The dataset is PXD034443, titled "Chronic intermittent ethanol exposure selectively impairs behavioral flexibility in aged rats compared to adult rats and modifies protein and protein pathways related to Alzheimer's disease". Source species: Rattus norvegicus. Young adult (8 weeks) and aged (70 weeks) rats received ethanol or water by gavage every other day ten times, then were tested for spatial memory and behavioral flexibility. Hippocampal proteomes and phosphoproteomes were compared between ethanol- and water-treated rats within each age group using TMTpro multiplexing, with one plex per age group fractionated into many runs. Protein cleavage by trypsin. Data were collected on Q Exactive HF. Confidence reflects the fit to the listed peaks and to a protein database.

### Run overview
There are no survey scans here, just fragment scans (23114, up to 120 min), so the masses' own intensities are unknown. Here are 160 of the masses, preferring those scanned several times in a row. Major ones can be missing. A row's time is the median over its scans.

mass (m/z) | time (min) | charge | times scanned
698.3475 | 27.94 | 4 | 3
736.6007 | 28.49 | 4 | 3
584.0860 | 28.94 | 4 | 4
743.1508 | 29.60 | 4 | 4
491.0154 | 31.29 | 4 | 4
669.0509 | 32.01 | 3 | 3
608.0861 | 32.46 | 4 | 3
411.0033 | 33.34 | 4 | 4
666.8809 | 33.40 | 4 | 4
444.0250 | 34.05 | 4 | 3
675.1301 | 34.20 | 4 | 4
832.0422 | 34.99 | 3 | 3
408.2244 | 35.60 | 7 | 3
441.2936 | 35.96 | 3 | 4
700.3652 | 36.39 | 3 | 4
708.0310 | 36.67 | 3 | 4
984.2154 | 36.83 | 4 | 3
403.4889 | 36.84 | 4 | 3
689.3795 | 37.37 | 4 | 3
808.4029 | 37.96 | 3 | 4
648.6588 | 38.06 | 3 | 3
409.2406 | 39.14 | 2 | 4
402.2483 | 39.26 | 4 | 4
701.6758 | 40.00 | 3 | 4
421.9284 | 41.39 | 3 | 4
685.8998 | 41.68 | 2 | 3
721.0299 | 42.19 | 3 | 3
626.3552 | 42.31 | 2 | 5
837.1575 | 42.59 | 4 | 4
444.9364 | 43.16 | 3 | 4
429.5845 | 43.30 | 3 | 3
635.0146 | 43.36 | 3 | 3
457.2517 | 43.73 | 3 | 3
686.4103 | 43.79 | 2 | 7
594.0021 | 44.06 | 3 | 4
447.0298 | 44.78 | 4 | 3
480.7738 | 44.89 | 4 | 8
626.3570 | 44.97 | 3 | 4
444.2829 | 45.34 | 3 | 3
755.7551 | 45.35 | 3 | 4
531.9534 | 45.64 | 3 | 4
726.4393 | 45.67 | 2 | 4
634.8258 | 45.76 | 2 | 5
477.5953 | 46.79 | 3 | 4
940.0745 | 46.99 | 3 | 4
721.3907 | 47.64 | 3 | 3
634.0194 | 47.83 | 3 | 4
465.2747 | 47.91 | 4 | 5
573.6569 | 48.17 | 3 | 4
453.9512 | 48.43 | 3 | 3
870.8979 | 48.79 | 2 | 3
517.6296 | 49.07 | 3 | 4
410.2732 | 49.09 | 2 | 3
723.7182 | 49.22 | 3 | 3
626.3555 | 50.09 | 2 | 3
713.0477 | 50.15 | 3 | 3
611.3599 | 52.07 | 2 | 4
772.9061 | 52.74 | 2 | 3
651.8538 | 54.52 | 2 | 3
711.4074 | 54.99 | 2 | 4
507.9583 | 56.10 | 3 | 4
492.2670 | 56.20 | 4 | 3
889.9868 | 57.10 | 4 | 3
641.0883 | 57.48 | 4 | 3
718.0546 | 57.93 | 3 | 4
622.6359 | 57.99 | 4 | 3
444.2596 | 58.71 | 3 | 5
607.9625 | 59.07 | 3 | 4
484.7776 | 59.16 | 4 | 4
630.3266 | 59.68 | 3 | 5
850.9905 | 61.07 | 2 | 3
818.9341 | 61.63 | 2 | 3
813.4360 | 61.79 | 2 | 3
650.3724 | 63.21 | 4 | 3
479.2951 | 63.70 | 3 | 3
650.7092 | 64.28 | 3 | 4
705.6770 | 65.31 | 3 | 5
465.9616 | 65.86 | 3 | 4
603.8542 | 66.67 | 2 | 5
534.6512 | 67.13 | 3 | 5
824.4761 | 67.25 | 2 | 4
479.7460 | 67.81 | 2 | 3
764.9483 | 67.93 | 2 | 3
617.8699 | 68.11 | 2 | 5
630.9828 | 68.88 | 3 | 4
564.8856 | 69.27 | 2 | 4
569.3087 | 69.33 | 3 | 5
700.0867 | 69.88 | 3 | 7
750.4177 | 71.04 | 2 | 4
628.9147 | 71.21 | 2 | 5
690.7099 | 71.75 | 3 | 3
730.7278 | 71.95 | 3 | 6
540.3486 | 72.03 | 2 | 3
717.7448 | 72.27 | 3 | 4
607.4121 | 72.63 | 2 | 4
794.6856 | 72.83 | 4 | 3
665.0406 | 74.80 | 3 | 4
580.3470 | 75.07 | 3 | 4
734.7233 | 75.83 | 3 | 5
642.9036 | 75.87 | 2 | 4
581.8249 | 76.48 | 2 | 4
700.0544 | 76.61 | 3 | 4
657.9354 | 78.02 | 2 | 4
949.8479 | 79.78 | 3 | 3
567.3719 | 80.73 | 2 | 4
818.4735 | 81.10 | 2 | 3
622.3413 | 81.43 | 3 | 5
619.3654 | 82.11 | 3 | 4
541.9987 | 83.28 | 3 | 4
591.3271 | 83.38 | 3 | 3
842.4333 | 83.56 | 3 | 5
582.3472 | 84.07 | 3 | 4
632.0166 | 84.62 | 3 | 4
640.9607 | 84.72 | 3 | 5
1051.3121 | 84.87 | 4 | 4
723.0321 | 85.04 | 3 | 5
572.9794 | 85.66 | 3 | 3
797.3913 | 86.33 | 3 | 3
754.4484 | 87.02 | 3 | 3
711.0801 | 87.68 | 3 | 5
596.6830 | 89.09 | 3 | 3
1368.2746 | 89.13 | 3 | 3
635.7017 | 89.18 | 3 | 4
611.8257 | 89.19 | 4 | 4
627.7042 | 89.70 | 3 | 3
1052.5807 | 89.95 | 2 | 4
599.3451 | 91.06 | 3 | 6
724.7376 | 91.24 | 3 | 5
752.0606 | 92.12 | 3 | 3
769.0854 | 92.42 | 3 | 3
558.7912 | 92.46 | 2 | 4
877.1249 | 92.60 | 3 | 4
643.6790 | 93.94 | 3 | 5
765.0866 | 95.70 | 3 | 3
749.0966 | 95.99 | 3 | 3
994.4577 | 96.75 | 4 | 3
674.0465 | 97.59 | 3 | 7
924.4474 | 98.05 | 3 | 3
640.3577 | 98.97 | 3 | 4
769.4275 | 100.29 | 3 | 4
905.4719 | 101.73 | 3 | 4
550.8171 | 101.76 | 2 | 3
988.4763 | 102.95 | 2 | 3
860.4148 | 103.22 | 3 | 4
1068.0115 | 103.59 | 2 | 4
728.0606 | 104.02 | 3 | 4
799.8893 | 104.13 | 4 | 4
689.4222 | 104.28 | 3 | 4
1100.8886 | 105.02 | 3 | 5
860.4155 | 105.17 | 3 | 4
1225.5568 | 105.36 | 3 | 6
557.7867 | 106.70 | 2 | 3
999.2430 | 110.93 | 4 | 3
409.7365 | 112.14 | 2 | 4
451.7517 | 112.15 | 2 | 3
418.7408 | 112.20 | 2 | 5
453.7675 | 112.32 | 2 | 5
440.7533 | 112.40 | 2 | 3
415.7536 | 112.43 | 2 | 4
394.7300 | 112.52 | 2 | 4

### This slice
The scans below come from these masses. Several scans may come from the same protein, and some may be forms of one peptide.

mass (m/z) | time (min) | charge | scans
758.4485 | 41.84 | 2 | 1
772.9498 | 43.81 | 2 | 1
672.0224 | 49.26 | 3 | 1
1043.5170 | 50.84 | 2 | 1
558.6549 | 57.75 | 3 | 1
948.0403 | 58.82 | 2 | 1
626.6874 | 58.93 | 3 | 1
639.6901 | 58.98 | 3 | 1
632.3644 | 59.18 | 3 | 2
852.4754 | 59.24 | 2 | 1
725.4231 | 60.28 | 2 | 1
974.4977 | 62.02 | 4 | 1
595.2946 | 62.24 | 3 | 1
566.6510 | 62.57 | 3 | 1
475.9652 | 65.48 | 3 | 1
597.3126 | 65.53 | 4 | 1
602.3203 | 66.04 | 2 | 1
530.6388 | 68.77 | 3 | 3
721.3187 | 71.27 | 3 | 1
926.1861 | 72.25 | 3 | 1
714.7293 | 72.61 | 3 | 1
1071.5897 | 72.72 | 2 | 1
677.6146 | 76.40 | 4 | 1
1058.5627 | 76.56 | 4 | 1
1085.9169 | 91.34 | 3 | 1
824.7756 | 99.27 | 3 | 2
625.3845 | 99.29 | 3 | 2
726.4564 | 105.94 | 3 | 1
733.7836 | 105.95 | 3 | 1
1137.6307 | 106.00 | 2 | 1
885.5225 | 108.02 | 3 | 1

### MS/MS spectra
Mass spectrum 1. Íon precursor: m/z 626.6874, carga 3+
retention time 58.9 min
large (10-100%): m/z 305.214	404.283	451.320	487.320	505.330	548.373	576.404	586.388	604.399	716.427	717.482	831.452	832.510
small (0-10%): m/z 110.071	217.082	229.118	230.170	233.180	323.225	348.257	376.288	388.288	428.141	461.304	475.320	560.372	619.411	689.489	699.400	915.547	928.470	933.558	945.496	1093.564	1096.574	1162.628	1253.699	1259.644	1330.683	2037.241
Interpretation: [+304.2071]-VTVLDTNDN[-17.0265]APK[+304.2071] (90%)
From: Protocadherin 1 (Pcdh1, A0A0G2K6T9)
Peak labels:
y1 451.320
y2 548.373
y3 619.411
y4 716.427
y5 831.452
y6 945.496
b1 404.283
b2 505.330
b3 604.399
b4 717.482
b5 832.510
b6 933.558
b8 1162.628
b9 1259.644
b10 1330.683
y4-NH3 699.400
y6-NH3 928.470
b2-H2O 487.320
b3-H2O 586.388
b6-H2O 915.547
a1 376.288
a3 576.404
a4 689.489
internal-DT 217.082
internal-LD 229.118
internal-TNDN[-17.0265] 428.141
intact tag 305.214

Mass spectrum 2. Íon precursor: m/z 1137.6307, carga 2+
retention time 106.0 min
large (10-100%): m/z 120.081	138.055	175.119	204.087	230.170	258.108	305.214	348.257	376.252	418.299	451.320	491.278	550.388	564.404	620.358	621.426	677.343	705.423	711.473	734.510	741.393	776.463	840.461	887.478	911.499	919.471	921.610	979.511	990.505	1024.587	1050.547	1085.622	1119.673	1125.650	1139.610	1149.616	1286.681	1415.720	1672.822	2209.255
Interpretation: [+304.2071]-ADM[+15.9949]VIEAVFEDLAVK[+304.2071] (99%)
From: Trifunctional enzyme subunit alpha, mitochondrial (Hadha, Q64428)
Peak labels:
y1 451.320
y2 550.388
y3 621.426
y4 734.510
y7 1125.650
b1 376.252
b2 491.278
b6 979.511
b7 1050.547
b8 1149.616
b8-CH4SO 1085.622
a1 348.257
immonium F 120.081
intact tag 305.214

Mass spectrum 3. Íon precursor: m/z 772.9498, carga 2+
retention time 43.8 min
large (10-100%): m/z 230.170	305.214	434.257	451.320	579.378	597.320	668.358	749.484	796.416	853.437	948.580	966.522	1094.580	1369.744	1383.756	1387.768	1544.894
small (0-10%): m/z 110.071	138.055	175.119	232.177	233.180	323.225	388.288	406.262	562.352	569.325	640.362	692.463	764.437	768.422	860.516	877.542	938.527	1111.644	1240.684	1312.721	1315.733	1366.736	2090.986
Interpretation: [+304.2071]-EYAQGIQK[+304.2071] (99%)
From: F-BAR and double SH3 domains protein 2 (Fchsd2, A0A0G2K219)
Peak labels:
y1 451.320
y2 579.378
y3 692.463
y4 749.484
y5 877.542
y6 948.580
y7 1111.644
b1 434.257
b2 597.320
b3 668.358
b4 796.416
b5 853.437
b6 966.522
b7 1094.580
y2-NH3 562.352
y5-NH3 860.516
a1 406.262
a2 569.325
a3 640.362
a4 768.422
a6 938.527
precursor-NH3^2 764.437
precursor 1544.894
intact tag 305.214

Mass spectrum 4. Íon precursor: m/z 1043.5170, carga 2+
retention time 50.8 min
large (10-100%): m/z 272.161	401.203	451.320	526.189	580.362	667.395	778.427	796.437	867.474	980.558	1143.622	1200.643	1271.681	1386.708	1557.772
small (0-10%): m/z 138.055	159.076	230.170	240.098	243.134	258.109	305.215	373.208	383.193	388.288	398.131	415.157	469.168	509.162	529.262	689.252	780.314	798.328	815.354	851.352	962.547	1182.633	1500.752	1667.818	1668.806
Interpretation: TGLEQGNDAGYLAESEK[+304.2071] (99%)
From: Trifunctional enzyme subunit alpha, mitochondrial (Hadha, Q64428)
Peak labels:
y1 451.320
y2 580.362
y3 667.395
y4 796.437
y5 867.474
y6 980.558
y7 1143.622
y8 1200.643
y9 1271.681
y10 1386.708
y11 1500.752
y12 1557.772
b2 159.076
b3 272.161
b4 401.203
b5 529.262
b8 815.354
y4-H2O 778.427
y6-H2O 962.547
y8-H2O 1182.633
y13-H2O 1667.818
y13-NH3 1668.806
b4-H2O 383.193
b8-NH3 798.328
a4 373.208
internal-EQ-H2O 240.098
internal-LE 243.134
internal-EQ 258.109
internal-QGND 415.157
intact tag 305.215

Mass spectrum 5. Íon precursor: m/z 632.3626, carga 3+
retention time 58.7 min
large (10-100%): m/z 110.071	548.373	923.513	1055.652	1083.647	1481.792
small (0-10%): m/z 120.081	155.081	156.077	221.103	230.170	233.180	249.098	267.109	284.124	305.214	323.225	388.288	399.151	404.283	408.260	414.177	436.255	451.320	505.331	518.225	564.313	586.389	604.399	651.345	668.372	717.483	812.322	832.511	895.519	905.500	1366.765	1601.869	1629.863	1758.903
Relative to scan 1, this peptide measures about 17.03 Da heavier. The peaks in common include scan 1's b1, b2, b3, b4, b5, y1 and y2.
Interpretation: [+304.2071]-VTVLDTNDNAPK[+304.2071] (99%)
From: Protocadherin 1 (Pcdh1, A0A0G2K6T9)
Peak labels:
y1 451.320
y2 548.373
b1 404.283
b2 505.331
b3 604.399
b4 717.483
b5 832.511
b3-H2O 586.389
intact tag 305.214

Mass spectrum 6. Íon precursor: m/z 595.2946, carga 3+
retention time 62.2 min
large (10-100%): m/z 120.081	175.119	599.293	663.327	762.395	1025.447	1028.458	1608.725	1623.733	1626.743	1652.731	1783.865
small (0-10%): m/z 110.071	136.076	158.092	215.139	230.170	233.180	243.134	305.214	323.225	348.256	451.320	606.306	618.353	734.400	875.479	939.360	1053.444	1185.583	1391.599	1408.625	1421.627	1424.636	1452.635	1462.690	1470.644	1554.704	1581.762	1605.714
Interpretation: [+304.2071]-AGAGGPLYGDGYGFR with a sodium ion in place of a proton (+21.982 Da); the site is not settled (40%)
From: SRC kinase signaling inhibitor 1 (Srcin1, Q9QXY2), if the peptide is right
Peak labels:
y1 175.119
y5 599.293
y14 1408.625
b5 618.353
b10 1185.583
b13 1462.690
y1-NH3 158.092
y8-NH3 939.360
y14-NH3 1391.599
a1 348.256
precursor 1783.865
immonium F 120.081
immonium Y 136.076
intact tag 305.214

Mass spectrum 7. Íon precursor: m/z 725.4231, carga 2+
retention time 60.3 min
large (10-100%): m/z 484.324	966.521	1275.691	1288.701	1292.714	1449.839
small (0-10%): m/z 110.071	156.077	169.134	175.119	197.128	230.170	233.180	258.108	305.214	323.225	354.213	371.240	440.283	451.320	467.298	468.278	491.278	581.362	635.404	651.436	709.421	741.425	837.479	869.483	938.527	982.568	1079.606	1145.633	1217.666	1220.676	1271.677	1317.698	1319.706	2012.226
Interpretation: [+304.2071]-YLQQELPVR (99%)
From: Branched-chain alpha-ketoacid dehydrogenase kinase (Bckdk, Q00972)
Peak labels:
y1 175.119
y3 371.240
y4 484.324
y6 741.425
y7 869.483
y8 982.568
b1 468.278
b2 581.362
b3 709.421
b4 837.479
b5 966.521
b6 1079.606
y3-NH3 354.213
y4-NH3 467.298
a1 440.283
a5 938.527
precursor 1449.839
intact tag 305.214

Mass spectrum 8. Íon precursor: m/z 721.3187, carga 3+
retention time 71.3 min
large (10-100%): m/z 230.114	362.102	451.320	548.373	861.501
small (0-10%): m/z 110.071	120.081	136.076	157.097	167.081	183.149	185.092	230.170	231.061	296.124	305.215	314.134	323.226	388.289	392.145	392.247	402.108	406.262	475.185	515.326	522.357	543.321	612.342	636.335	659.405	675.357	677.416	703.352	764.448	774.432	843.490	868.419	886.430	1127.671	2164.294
Interpretation: DDMIFEDC[+57.0215]GSMPSEPK[+304.2071] (99%)
From: Sodium/potassium-transporting ATPase subunit beta-1 (Atp1b1, P07340)
Peak labels:
y1 451.320
y2 548.373
y3 677.416
y4 764.448
y5 861.501
b2 231.061
b3 362.102
b4 475.185
y3-H2O 659.405
y5-H2O 843.490
internal-PS-CO 157.097
internal-PS-H2O 167.081
internal-PS 185.092
internal-PSE-H2O 296.124
internal-PSE 314.134
internal-FED 392.145
immonium F 120.081
intact tag 305.215

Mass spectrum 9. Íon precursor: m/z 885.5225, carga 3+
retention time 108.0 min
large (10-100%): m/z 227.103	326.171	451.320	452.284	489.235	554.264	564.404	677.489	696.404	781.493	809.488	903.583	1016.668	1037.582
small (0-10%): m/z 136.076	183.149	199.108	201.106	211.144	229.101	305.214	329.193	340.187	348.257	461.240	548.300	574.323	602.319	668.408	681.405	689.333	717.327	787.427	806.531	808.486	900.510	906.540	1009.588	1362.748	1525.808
Interpretation: [+304.2071]-FPFIPMPLDYILPELLK[+304.2071] (99%)
From: Branched-chain alpha-ketoacid dehydrogenase kinase (Bckdk, Q00972)
Peak labels:
y1 451.320
y2 564.404
y3 677.489
y4 806.531
y5 903.583
y6 1016.668
b1 452.284
b3 696.404
b4 809.488
b5 906.540
b6 1037.582
b9 1362.748
b10 1525.808
a3 668.408
a4 781.493
a6 1009.588
internal-IP-CO 183.149
internal-PE-CO 199.108
internal-PM-CO 201.106
internal-IP 211.144
internal-PE 227.103
internal-PM 229.101
internal-PLD 326.171
internal-LPE 340.187
internal-PLDY 489.235
internal-PMPLD 554.264
internal-PLDYI 602.319
internal-PMPLDY 717.327
immonium Y 136.076
intact tag 305.214

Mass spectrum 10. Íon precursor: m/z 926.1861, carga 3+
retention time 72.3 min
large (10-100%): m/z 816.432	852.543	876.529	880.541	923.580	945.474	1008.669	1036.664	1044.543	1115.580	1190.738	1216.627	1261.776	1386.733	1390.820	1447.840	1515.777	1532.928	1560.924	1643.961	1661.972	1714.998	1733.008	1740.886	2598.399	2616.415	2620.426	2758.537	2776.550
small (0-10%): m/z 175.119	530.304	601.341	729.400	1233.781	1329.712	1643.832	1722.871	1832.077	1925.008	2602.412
Interpretation: [+304.2071]-K[+304.2071]DALPGAEGLTAVESQAGNLAR (99%)
From: ATP-binding cassette sub-family A member 2 (Abca2, Q9ESR9)
Peak labels:
y1 175.119
y5 530.304
y6 601.341
y7 729.400
y8 816.432
y9 945.474
y10 1044.543
y11 1115.580
y12 1216.627
y13 1329.712
y14 1386.733
y15 1515.777
y17 1643.832
y18 1740.886
y20 1925.008
b2 852.543
b3 923.580
b4 1036.664
b6 1190.738
b7 1261.776
b8 1390.820
b9 1447.840
b10 1560.924
b11 1661.972
b12 1733.008
b13 1832.077
b21 2602.412
y18-H2O 1722.871
b11-H2O 1643.961
b12-H2O 1714.998
a4 1008.669
a7 1233.781
a10 1532.928
precursor 2776.550

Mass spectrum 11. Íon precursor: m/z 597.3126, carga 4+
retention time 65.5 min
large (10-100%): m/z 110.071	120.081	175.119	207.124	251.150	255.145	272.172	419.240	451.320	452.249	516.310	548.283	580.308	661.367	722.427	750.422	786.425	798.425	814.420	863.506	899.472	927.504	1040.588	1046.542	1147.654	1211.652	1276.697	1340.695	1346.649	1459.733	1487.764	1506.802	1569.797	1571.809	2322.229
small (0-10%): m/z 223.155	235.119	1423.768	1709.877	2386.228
Interpretation: [+304.2071]-M[+15.9949]QPHLLGNEFTHLEFPR (99%)
From: Protein phosphatase 1H (Ppm1h, Q5M821)
Peak labels:
y1 175.119
y2 272.172
y3 419.240
y4 548.283
y5 661.367
y6 798.425
y7 899.472
y8 1046.542
y11 1346.649
y12 1459.733
y14 1709.877
b1 452.249
b2 580.308
b4 814.420
b5 927.504
b6 1040.588
b8 1211.652
b9 1340.695
b10 1487.764
y2-NH3 255.145
b2-CH4SO 516.310
b4-CH4SO 750.422
b5-CH4SO 863.506
b8-CH4SO 1147.654
b9-CH4SO 1276.697
b10-CH4SO 1423.768
a4 786.425
precursor 2386.228
internal-PH-CO 207.124
internal-HL-CO 223.155
internal-PH 235.119
internal-HL 251.150
immonium H 110.071
immonium F 120.081

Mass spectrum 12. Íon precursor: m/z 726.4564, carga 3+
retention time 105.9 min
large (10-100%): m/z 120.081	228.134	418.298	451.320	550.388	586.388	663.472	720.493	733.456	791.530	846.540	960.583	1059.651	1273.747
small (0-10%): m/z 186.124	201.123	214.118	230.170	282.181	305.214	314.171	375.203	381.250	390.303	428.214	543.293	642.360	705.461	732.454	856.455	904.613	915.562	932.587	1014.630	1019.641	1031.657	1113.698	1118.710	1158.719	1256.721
Interpretation: [+304.2071]-IPAFLNVVDIAGLVK[+304.2071] (99%)
From: Obg-like ATPase 1 (Ola1, A0JPJ7)
Peak labels:
y1 451.320
y2 550.388
y3 663.472
y4 720.493
y5 791.530
y6 904.613
y7 1019.641
y8 1118.710
b1 418.298
b3 586.388
b4 733.456
b5 846.540
b6 960.583
b7 1059.651
b8 1158.719
b9 1273.747
b9-NH3 1256.721
a1 390.303
a4 705.461
a6 932.587
a7 1031.657
internal-NV-CO 186.124
internal-NV 214.118
internal-LN 228.134
internal-VVD 314.171
internal-FLN 375.203
internal-NVVD 428.214
internal-PAFLN 543.293
internal-PAFLNV 642.360
immonium F 120.081
intact tag 305.214

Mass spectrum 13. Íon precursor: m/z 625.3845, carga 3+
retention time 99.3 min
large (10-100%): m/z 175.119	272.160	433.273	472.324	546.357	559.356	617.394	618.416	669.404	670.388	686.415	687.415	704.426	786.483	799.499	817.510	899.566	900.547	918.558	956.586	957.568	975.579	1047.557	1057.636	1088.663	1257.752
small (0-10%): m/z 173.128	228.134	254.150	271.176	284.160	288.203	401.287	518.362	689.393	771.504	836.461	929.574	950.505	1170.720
Interpretation: [+304.2071]-QIASLTGLVQSALLR (99%)
From: SRC kinase signaling inhibitor 1 (Srcin1, Q9QXY2)
Peak labels:
y1 175.119
y2 288.203
y3 401.287
y4 472.324
y5 559.356
y6 687.415
y7 786.483
y8 899.566
y9 956.586
y10 1057.636
y11 1170.720
y12 1257.752
b1 433.273
b2 546.357
b3 617.394
b4 704.426
b5 817.510
b6 918.558
b7 975.579
b8 1088.663
y2-NH3 271.176
y6-H2O 669.404
y6-NH3 670.388
b4-H2O 686.415
b5-H2O 799.499
b6-H2O 900.547
b7-H2O 957.568
a2 518.362
internal-VQ 228.134
internal-IAS-H2O 254.150
internal-IAS 272.160
Probable co-eluting peptide: [+304.2071]-ISLPLPNFSSLNLR [z=3] - b3 618.416, y6 689.393, y7 836.461, y8 950.505, y9 1047.557

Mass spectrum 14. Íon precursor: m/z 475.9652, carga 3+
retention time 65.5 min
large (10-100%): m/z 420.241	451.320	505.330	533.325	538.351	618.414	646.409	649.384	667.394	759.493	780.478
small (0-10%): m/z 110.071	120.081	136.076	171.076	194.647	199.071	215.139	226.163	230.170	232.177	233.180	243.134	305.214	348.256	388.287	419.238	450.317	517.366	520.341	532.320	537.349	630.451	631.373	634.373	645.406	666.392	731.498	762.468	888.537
Interpretation: [+304.2071]-DLILESK[+304.2071] (99%)
From: Protein phosphatase 1 regulatory subunit (Ppp1r12c, A0A0G2K4R1)
Peak labels:
y1 451.320
y1^2 226.163
y2 538.351
y3 667.394
y4 780.478
b1 420.241
b2 533.325
b3 646.409
b4 759.493
b5 888.537
y2-H2O 520.341
y3-H2O 649.384
y4-H2O 762.468
a2 505.330
a3 618.414
a4 731.498
internal-LE-CO 215.139
internal-LE 243.134
intact tag 305.214

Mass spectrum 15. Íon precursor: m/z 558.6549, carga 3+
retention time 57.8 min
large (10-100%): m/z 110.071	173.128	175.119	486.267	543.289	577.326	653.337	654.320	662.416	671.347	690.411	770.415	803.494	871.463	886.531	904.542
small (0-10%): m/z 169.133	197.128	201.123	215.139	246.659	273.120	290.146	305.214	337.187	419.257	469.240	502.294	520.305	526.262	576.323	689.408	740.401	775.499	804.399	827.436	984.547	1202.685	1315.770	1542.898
Interpretation: [+304.2071]-NTGLITVQGPVDR (99%)
From: Protocadherin 1 (Pcdh1, A0A0G2K6T9)
Peak labels:
y1 175.119
y2 290.146
y4 486.267
y5 543.289
y6 671.347
y7 770.415
y8 871.463
y9 984.547
b1 419.257
b2 520.305
b3 577.326
b4 690.411
b5 803.494
b6 904.542
y2-NH3 273.120
y4-NH3 469.240
y5-NH3 526.262
y6-H2O 653.337
y6-NH3 654.320
b2-H2O 502.294
b6-H2O 886.531
a4 662.416
a5 775.499
internal-PV-CO 169.133
internal-TV-CO 173.128
internal-PV 197.128
internal-TV 201.123
internal-IT 215.139
intact tag 305.214

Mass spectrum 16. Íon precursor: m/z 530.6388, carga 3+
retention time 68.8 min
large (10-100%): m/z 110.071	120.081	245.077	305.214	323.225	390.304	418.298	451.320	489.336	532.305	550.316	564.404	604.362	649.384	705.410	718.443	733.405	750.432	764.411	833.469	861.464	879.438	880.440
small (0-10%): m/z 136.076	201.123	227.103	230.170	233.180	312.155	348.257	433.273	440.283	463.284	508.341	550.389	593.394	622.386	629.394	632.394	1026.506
Interpretation: [+304.2071]-GTSVDDFLK[+304.2071] (99%)
From: RIMS-binding protein 2 (Rimbp2, Q9JIR1)
Peak labels:
y1 451.320
y2 564.404
b2 463.284
b3 550.316
b4 649.384
b5 764.411
b6 879.438
b7 1026.506
b3-H2O 532.305
immonium F 120.081
intact tag 305.214

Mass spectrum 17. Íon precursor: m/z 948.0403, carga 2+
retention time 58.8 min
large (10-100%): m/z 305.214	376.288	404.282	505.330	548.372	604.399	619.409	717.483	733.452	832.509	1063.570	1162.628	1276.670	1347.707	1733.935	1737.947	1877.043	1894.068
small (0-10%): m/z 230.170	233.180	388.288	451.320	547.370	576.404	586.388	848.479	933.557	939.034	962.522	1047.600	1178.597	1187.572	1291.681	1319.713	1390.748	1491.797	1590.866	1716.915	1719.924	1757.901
Same neutral mass as scan 5, in a different charge state and at about the same time. The peaks in common include scan 5's b1, b2, b3, b4, b5, y1 and y2.
Interpretation: [+304.2071]-VTVLDTNDNAPK[+304.2071] (99%)
From: Protocadherin 1 (Pcdh1, A0A0G2K6T9)
Peak labels:
y1 451.320
y2 548.372
y3 619.409
y4 733.452
y5 848.479
y6 962.522
y7 1063.570
y8 1178.597
y9 1291.681
y10 1390.748
y11 1491.797
b1 404.282
b2 505.330
b3 604.399
b4 717.483
b5 832.509
b6 933.557
b7 1047.600
b8 1162.628
b9 1276.670
b10 1347.707
b3-H2O 586.388
a1 376.288
a3 576.404
a10 1319.713
precursor-H2O^2 939.034
intact tag 305.214

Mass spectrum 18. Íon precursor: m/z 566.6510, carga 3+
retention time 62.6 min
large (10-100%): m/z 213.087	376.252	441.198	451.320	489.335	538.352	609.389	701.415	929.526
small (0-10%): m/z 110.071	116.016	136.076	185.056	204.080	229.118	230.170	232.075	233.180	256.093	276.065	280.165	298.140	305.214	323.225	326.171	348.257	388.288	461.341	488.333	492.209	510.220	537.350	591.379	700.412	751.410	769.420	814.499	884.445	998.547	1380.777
Interpretation: [+304.2071]-AIPDLDC[+57.0215]ASK[+304.2071] (99%)
From: SRC kinase signaling inhibitor 1 (Srcin1, Q9QXY2)
Peak labels:
y1 451.320
y2 538.352
y3 609.389
y4 769.420
y5 884.445
b1 376.252
b2 489.335
b4 701.415
b5 814.499
b6 929.526
y3-H2O 591.379
y4-H2O 751.410
a1 348.257
a2 461.341
internal-C[+57.0215]A-CO 204.080
internal-PD 213.087
internal-DL 229.118
internal-C[+57.0215]A 232.075
internal-DC[+57.0215] 276.065
internal-IPD 326.171
internal-PDLD 441.198
intact tag 305.214

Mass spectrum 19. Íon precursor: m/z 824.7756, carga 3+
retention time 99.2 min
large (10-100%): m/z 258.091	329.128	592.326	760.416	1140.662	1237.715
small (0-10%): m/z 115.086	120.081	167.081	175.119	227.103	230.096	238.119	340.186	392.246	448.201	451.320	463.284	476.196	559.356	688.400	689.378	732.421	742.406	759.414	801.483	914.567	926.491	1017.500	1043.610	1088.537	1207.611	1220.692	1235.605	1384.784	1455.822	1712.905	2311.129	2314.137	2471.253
Interpretation: [+304.2071]-SAEPAPC[+57.0215]AFPPELLESLALR (99%)
From: Protein KTI12 homolog (Kti12, Q5I0L7)
Peak labels:
y1 175.119
y5 559.356
y6 688.400
y7 801.483
y8 914.567
y9 1043.610
y10 1140.662
y11 1237.715
y12 1384.784
y13 1455.822
y15 1712.905
b1 392.246
b2 463.284
b3 592.326
b4 689.378
b5 760.416
b7 1017.500
b8 1088.537
b9 1235.605
y11-NH3 1220.692
b5-H2O 742.406
a5 732.421
a9 1207.611
internal-EP 227.103
internal-PC[+57.0215]-CO 230.096
internal-PC[+57.0215] 258.091
internal-APC[+57.0215] 329.128
internal-PEL 340.186
internal-PC[+57.0215]AF 476.196
immonium F 120.081

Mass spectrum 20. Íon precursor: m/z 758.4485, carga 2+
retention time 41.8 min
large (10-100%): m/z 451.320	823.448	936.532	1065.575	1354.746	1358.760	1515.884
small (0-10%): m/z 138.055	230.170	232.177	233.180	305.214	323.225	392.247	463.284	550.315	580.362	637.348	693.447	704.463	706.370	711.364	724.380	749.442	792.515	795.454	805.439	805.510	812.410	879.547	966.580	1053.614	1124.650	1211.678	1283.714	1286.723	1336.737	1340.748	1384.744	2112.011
Interpretation: [+304.2071]-SASSSVIEK[+304.2071] (99%)
From: Protein phosphatase 1 regulatory subunit (Ppp1r12c, A0A0G2K4R1)
Peak labels:
y1 451.320
y2 580.362
y3 693.447
y4 792.515
y5 879.547
y6 966.580
y7 1053.614
y8 1124.650
b1 392.247
b2 463.284
b3 550.315
b4 637.348
b5 724.380
b6 823.448
b7 936.532
b8 1065.575
b5-H2O 706.370
b6-H2O 805.439
a6 795.454
precursor-H2O^2 749.442
precursor 1515.884
intact tag 305.214

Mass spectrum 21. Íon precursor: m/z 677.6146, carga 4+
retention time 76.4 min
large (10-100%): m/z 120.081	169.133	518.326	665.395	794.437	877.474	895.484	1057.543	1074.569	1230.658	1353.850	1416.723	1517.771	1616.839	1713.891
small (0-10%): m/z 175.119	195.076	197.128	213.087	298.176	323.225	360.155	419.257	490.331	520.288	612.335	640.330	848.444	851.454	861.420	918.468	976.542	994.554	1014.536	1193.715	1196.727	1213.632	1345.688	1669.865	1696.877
Interpretation: [+304.2071]-NVFETVPVTADGVPVSDRPFTR (99%)
From: Disco-interacting protein 2 homolog A (Dip2a, F1LZ43)
Peak labels:
y1 175.119
y4 520.288
y9 1074.569
y11 1230.658
y12 1345.688
y13 1416.723
y14 1517.771
y15 1616.839
y16 1713.891
b1 419.257
b2 518.326
b3 665.395
b4 794.437
b5 895.484
b6 994.554
y7-NH3 861.420
y9-NH3 1057.543
y11-NH3 1213.632
y16-NH3 1696.877
y16-H2O^2 848.444
b5-H2O 877.474
b6-H2O 976.542
a2 490.331
internal-VP-CO 169.133
internal-VP 197.128
internal-TVP 298.176
immonium F 120.081

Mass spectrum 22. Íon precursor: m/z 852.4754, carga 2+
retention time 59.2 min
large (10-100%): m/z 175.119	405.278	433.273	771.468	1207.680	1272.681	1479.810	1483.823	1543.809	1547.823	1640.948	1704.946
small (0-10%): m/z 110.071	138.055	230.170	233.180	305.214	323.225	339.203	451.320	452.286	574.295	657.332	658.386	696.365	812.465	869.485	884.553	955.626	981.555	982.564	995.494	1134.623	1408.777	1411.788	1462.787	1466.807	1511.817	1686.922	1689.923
Interpretation: [+304.2071]-QPQLIVM[+15.9949]GNLDR (99%)
From: Protocadherin 1 (Pcdh1, A0A0G2K6T9)
Peak labels:
y1 175.119
y5 574.295
b1 433.273
b3 658.386
b4 771.468
b5 884.553
y6-CH4SO 657.332
y8-CH4SO 869.485
y9-CH4SO 982.564
y11-CH4SO 1207.680
b11-H2O 1511.817
a1 405.278
intact tag 305.214

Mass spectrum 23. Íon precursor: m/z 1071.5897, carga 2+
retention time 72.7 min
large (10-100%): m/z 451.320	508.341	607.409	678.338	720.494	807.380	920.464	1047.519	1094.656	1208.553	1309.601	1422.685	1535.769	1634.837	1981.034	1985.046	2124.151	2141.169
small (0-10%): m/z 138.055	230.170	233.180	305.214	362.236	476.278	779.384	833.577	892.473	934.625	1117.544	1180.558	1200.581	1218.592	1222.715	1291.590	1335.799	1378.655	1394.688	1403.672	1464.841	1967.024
Interpretation: [+304.2071]-GNSDELQC[+57.0215]TLLVGK[+304.2071] (99%)
From: RIMS-binding protein 2 (Rimbp2, Q9JIR1)
Peak labels:
y1 451.320
y2 508.341
y3 607.409
y4 720.494
y5 833.577
y6 934.625
y7 1094.656
y8 1222.715
y9 1335.799
y10 1464.841
b1 362.236
b2 476.278
b4 678.338
b5 807.380
b6 920.464
b8 1208.553
b9 1309.601
b10 1422.685
b11 1535.769
b12 1634.837
b9-H2O 1291.590
a5 779.384
a6 892.473
a8 1180.558
a10 1394.688
intact tag 305.214

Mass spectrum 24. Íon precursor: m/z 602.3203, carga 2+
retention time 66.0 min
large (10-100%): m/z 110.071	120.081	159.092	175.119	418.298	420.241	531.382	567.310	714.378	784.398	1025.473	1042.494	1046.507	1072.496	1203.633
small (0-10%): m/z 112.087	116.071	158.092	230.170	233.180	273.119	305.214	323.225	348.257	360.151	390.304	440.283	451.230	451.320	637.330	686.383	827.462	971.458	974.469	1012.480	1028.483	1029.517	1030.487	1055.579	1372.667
Interpretation: [+304.2071]-DFFLSDR (99%)
From: Ubiquitin carboxyl-terminal hydrolase (Usp22, D3ZTX7)
Peak labels:
y1 175.119
y5 637.330
y6 784.398
b1 420.241
b2 567.310
b3 714.378
b4 827.462
b6 1029.517
y1-NH3 158.092
y2-NH3 273.119
y3-NH3 360.151
a3 686.383
precursor 1203.633
immonium R-NH3 112.087
immonium F 120.081
intact tag 305.214

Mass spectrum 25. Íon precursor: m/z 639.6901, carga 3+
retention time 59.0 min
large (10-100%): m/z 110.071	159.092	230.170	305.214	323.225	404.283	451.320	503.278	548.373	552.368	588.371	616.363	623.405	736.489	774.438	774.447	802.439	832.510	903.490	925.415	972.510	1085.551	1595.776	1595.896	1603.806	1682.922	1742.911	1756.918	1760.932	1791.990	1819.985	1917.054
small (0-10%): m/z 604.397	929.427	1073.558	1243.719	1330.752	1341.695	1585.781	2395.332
Interpretation: [+304.2071]-VTVLDTNDNAPK[+304.2071] + a sodium ion in place of a proton (+21.982 Da) (site open) (40%)
From: Protocadherin 1 (Pcdh1, A0A0G2K6T9), if the peptide is right
Peak labels:
y1 451.320
y2 548.373
y7 1085.551
b1 404.283
b3 604.397
b5 832.510
precursor 1917.054
intact tag 305.214

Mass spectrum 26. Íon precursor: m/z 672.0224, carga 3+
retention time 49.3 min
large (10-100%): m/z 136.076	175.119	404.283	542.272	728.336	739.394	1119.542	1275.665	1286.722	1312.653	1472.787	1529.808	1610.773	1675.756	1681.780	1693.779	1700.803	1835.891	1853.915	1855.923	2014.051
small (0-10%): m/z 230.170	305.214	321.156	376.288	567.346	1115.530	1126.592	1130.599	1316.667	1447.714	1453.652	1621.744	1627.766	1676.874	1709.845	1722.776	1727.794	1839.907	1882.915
Interpretation: [+304.2071]-VYGDK[+304.2071]DADGFYR (99%)
From: RIMS-binding protein 2 (Rimbp2, Q9JIR1)
Peak labels:
y1 175.119
y4 542.272
y6 728.336
y8 1275.665
y10 1447.714
y11 1610.773
b1 404.283
b2 567.346
b4 739.394
b6 1286.722
b8 1472.787
b9 1529.808
b10 1676.874
y2-NH3 321.156
a1 376.288
precursor 2014.051
immonium Y 136.076
intact tag 305.214

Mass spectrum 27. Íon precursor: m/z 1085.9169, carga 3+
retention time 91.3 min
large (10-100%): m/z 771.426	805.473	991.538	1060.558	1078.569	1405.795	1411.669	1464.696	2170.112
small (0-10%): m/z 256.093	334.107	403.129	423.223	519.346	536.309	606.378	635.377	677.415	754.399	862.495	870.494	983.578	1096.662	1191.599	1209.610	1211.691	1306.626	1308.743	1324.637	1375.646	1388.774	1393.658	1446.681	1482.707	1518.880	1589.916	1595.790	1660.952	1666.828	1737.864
Interpretation: [+304.2071]-TLSAQGESMDSALAAIPPDLLVPPAPHPR (99%)
From: RIMS-binding protein 2 (Rimbp2, Q9JIR1)
Peak labels:
y7 771.426
y8 870.494
y9 983.578
y10 1096.662
y11 1211.691
y12 1308.743
y13 1405.795
y14 1518.880
y15 1589.916
y16 1660.952
b2 519.346
b3 606.378
b4 677.415
b5 805.473
b6 862.495
b7 991.538
b8 1078.569
b9 1209.610
b10 1324.637
b11 1411.669
b12 1482.707
b13 1595.790
b14 1666.828
b15 1737.864
y7-NH3 754.399
y13-NH3 1388.774
b8-H2O 1060.558
b9-H2O 1191.599
b10-H2O 1306.626
b11-H2O 1393.658
b12-H2O 1464.696
internal-SMD 334.107
internal-IPPD 423.223
internal-PPDLL 536.309
internal-PPDLLV 635.377

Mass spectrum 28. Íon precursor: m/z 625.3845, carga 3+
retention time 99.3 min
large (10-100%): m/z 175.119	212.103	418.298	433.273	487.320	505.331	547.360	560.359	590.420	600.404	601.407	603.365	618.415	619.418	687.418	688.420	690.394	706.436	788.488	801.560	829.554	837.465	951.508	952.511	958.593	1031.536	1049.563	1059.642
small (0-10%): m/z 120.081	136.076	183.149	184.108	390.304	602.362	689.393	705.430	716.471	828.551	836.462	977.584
The same precursor as scan 13 and at about the same time. Recurring here: scan 13's b1, y1 and y6.
Interpretation: [+304.2071]-QIASLTGLVQSALLR (60%)
From: SRC kinase signaling inhibitor 1 (Srcin1, Q9QXY2), if the peptide is right
Peak labels:
y1 175.119
y6 687.418
b1 433.273
Probable co-eluting peptide: [+304.2071]-ISLPLPNFSSLNLR [z=3] - b2 505.331, y5 602.362, b3 618.415, y6 689.393, b5 828.551, y7 836.462

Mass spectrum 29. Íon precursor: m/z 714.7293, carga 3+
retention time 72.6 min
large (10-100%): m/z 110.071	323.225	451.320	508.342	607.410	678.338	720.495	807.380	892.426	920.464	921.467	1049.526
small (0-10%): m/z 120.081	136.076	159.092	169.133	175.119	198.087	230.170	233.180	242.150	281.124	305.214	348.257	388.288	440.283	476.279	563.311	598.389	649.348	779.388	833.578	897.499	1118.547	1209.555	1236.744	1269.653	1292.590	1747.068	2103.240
Same neutral mass as scan 23, at another charge and at about the same time. Recurring here: scan 23's b4, b5, b6, y1, y2, y3, y4 and y5.
Interpretation: [+304.2071]-GNSDELQC[+57.0215]TLLVGK[+304.2071] (99%)
From: RIMS-binding protein 2 (Rimbp2, Q9JIR1)
Peak labels:
y1 451.320
y2 508.342
y3 607.410
y4 720.495
y5 833.578
b2 476.279
b3 563.311
b4 678.338
b5 807.380
b6 920.464
a5 779.388
internal-LQ 242.150
intact tag 305.214

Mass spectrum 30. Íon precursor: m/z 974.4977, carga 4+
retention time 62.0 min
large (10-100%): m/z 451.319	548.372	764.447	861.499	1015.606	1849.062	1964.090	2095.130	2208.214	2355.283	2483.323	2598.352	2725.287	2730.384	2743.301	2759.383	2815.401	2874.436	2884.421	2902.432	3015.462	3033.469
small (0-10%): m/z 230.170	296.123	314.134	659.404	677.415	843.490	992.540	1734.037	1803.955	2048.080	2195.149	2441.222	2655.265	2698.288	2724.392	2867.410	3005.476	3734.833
Against scan 8, the neutral mass is about 1733.03 Da heavier. The peaks in common include that scan's y1, y2, y3, y4 and y5. Moved by the same mass: scan 8's b2 to 1964.090 (b9 here), b3 to 2095.130 (b10 here), b4 to 2208.214 (b11 here).
Interpretation: [+304.2071]-YK[+304.2071]DSAQK[+304.2071]DDMIFEDC[+57.0215]GSMPSEPK[+304.2071] (99%)
From: Sodium/potassium-transporting ATPase subunit beta-1 (Atp1b1, P07340)
Peak labels:
y1 451.319
y2 548.372
y3 677.415
y4 764.447
y5 861.499
y6 992.540
b3 1015.606
b7 1734.037
b8 1849.062
b9 1964.090
b10 2095.130
b11 2208.214
b12 2355.283
b15 2759.383
y3-H2O 659.404
y5-H2O 843.490
internal-PSE-H2O 296.123
internal-PSE 314.134

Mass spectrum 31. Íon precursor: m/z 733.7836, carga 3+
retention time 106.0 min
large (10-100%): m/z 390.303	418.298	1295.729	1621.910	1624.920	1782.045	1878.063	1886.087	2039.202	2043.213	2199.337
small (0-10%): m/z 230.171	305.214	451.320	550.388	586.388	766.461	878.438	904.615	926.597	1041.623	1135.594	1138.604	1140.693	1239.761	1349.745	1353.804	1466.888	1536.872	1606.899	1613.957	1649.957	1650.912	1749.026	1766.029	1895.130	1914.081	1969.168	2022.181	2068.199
Relative to scan 12, the neutral mass is about 21.98 Da heavier. Recurring here: scan 12's b1, b3, y1, y2 and y6. Shifted by that mass: that scan's b9 to 1295.729, y7 to 1041.623, y8 to 1140.693.
Interpretation: [+304.2071]-IPAFLNVVDIAGLVK[+304.2071], carrying a sodium ion in place of a proton (+21.982 Da) at an undetermined site (90%)
From: Obg-like ATPase 1 (Ola1, A0JPJ7)
Peak labels:
y1 451.320
y2 550.388
y6 904.615
y7 1041.623
y8 1140.693
y9 1239.761
y10 1353.804
y11 1466.888
y12 1613.957
y14 1782.045
b1 418.298
b3 586.388
b9 1295.729
b12 1536.872
b13 1649.957
b14 1749.026
a1 390.303
precursor 2199.337
intact tag 305.214

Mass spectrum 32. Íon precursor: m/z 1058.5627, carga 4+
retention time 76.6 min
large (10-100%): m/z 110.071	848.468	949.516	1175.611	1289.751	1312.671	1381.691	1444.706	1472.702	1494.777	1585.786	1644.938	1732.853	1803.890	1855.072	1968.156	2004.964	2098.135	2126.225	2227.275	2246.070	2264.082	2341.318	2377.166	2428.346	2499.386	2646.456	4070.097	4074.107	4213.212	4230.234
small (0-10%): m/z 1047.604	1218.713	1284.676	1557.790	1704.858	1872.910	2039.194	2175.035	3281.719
Interpretation: [+304.2071]-EVESVTPEHC[+57.0215]IFASNTSALPINQIAAVSQRPEK[+304.2071] (98%)
From: Trifunctional enzyme subunit alpha, mitochondrial (Hadha, Q64428)
Peak labels:
y8 1218.713
y9 1289.751
y12 1644.938
y14 1855.072
y15 1968.156
y16 2039.194
y17 2126.225
y18 2227.275
y19 2341.318
y20 2428.346
y21 2499.386
y22 2646.456
b5 848.468
b6 949.516
b8 1175.611
b9 1312.671
b10 1472.702
b11 1585.786
b12 1732.853
b13 1803.890
b15 2004.964
b18 2264.082
b19 2377.166
b14-H2O 1872.910
b17-H2O 2175.035
b18-H2O 2246.070
a9 1284.676
a10 1444.706
a11 1557.790
a12 1704.858
immonium H 110.071

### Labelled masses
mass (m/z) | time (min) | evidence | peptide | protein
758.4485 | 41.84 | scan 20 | [+304.2071]-SASSSVIEK[+304.2071] | Ppp1r12c
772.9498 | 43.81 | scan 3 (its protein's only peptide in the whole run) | [+304.2071]-EYAQGIQK[+304.2071] | Fchsd2 (rests on one peptide)
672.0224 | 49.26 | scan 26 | [+304.2071]-VYGDK[+304.2071]DADGFYR | Rimbp2
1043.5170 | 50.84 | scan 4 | TGLEQGNDAGYLAESEK[+304.2071] | Hadha
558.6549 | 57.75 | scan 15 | [+304.2071]-NTGLITVQGPVDR | Pcdh1
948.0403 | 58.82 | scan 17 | [+304.2071]-VTVLDTNDNAPK[+304.2071] | Pcdh1
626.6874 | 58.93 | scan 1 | [+304.2071]-VTVLDTNDN[-17.0265]APK[+304.2071] | Pcdh1
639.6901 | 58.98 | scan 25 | [+304.2071]-VTVLDTNDNAPK[+304.2071] plus a sodium ion in place of a proton (+21.982 Da), site not determined (only a guess) | Pcdh1, if the peptide is right
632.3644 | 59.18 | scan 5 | [+304.2071]-VTVLDTNDNAPK[+304.2071] | Pcdh1
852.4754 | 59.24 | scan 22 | [+304.2071]-QPQLIVM[+15.9949]GNLDR | Pcdh1
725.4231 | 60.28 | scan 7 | [+304.2071]-YLQQELPVR | Bckdk
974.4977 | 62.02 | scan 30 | [+304.2071]-YK[+304.2071]DSAQK[+304.2071]DDMIFEDC[+57.0215]GSMPSEPK[+304.2071] | Atp1b1
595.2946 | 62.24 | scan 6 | [+304.2071]-AGAGGPLYGDGYGFR and a sodium ion in place of a proton (+21.982 Da), position not fixed by the fragments (only a guess) | Srcin1, if the peptide is right
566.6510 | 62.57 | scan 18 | [+304.2071]-AIPDLDC[+57.0215]ASK[+304.2071] | Srcin1
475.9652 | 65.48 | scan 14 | [+304.2071]-DLILESK[+304.2071] | Ppp1r12c
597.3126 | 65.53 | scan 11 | [+304.2071]-M[+15.9949]QPHLLGNEFTHLEFPR | Ppm1h
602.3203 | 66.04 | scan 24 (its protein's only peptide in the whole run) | [+304.2071]-DFFLSDR | Usp22 (rests on one peptide)
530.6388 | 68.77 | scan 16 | [+304.2071]-GTSVDDFLK[+304.2071] | Rimbp2
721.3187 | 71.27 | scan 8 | DDMIFEDC[+57.0215]GSMPSEPK[+304.2071] | Atp1b1
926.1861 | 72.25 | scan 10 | [+304.2071]-K[+304.2071]DALPGAEGLTAVESQAGNLAR | Abca2
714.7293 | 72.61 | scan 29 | [+304.2071]-GNSDELQC[+57.0215]TLLVGK[+304.2071] | Rimbp2
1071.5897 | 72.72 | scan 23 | [+304.2071]-GNSDELQC[+57.0215]TLLVGK[+304.2071] | Rimbp2
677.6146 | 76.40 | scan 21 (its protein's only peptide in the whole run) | [+304.2071]-NVFETVPVTADGVPVSDRPFTR | Dip2a (rests on one peptide)
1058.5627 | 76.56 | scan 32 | [+304.2071]-EVESVTPEHC[+57.0215]IFASNTSALPINQIAAVSQRPEK[+304.2071] | Hadha
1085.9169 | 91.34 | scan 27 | [+304.2071]-TLSAQGESMDSALAAIPPDLLVPPAPHPR | Rimbp2
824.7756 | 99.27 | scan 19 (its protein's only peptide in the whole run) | [+304.2071]-SAEPAPC[+57.0215]AFPPELLESLALR | Kti12 (rests on one peptide)
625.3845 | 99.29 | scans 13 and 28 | [+304.2071]-QIASLTGLVQSALLR | Srcin1
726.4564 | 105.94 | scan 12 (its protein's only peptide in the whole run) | [+304.2071]-IPAFLNVVDIAGLVK[+304.2071] | Ola1 (rests on one peptide)
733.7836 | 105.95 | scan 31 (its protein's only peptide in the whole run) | [+304.2071]-IPAFLNVVDIAGLVK[+304.2071] and a sodium ion in place of a proton (+21.982 Da), position not fixed by the fragments | Ola1 (rests on one peptide)
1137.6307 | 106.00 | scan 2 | [+304.2071]-ADM[+15.9949]VIEAVFEDLAVK[+304.2071] | Hadha
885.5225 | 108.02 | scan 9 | [+304.2071]-FPFIPMPLDYILPELLK[+304.2071] | Bckdk

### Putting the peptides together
- Scans 1, 5, 15, 17 and 22: 3 peptides of Protocadherin 1 (Pcdh1, A0A0G2K6T9). These scans cover residues 207-218, 246-257 and 313-325 of its 1092 residues. Scan 25 may belong here too.
- Scans 2, 4 and 32: 3 peptides of Trifunctional enzyme subunit alpha, mitochondrial (Hadha, Q64428). These scans cover residues 310-326, 441-455 and 461-493 of its 763 residues.
- Scans 7 and 9: 2 peptides of Branched-chain alpha-ketoacid dehydrogenase kinase (Bckdk, Q00972). These scans cover residues 93-101 and 262-278 of its 412 residues.
- Scans 8 and 30: 2 peptides of Sodium/potassium-transporting ATPase subunit beta-1 (Atp1b1, P07340). These scans cover residues 112-134 of its 304 residues.
- Scans 13 and 18: 2 peptides of SRC kinase signaling inhibitor 1 (Srcin1, Q9QXY2). These scans cover residues 609-623 and 978-987 of its 1197 residues. Scans 6 and 28 may belong here too.
- Scans 14 and 20: 2 peptides of Protein phosphatase 1 regulatory subunit (Ppp1r12c, A0A0G2K4R1). These scans cover residues 452-460 and 669-675 of its 784 residues.
- Scans 16, 23, 26, 27 and 29: 4 peptides of RIMS-binding protein 2 (Rimbp2, Q9JIR1). These scans cover residues 372-385, 563-591, 716-724 and 885-896 of its 1049 residues.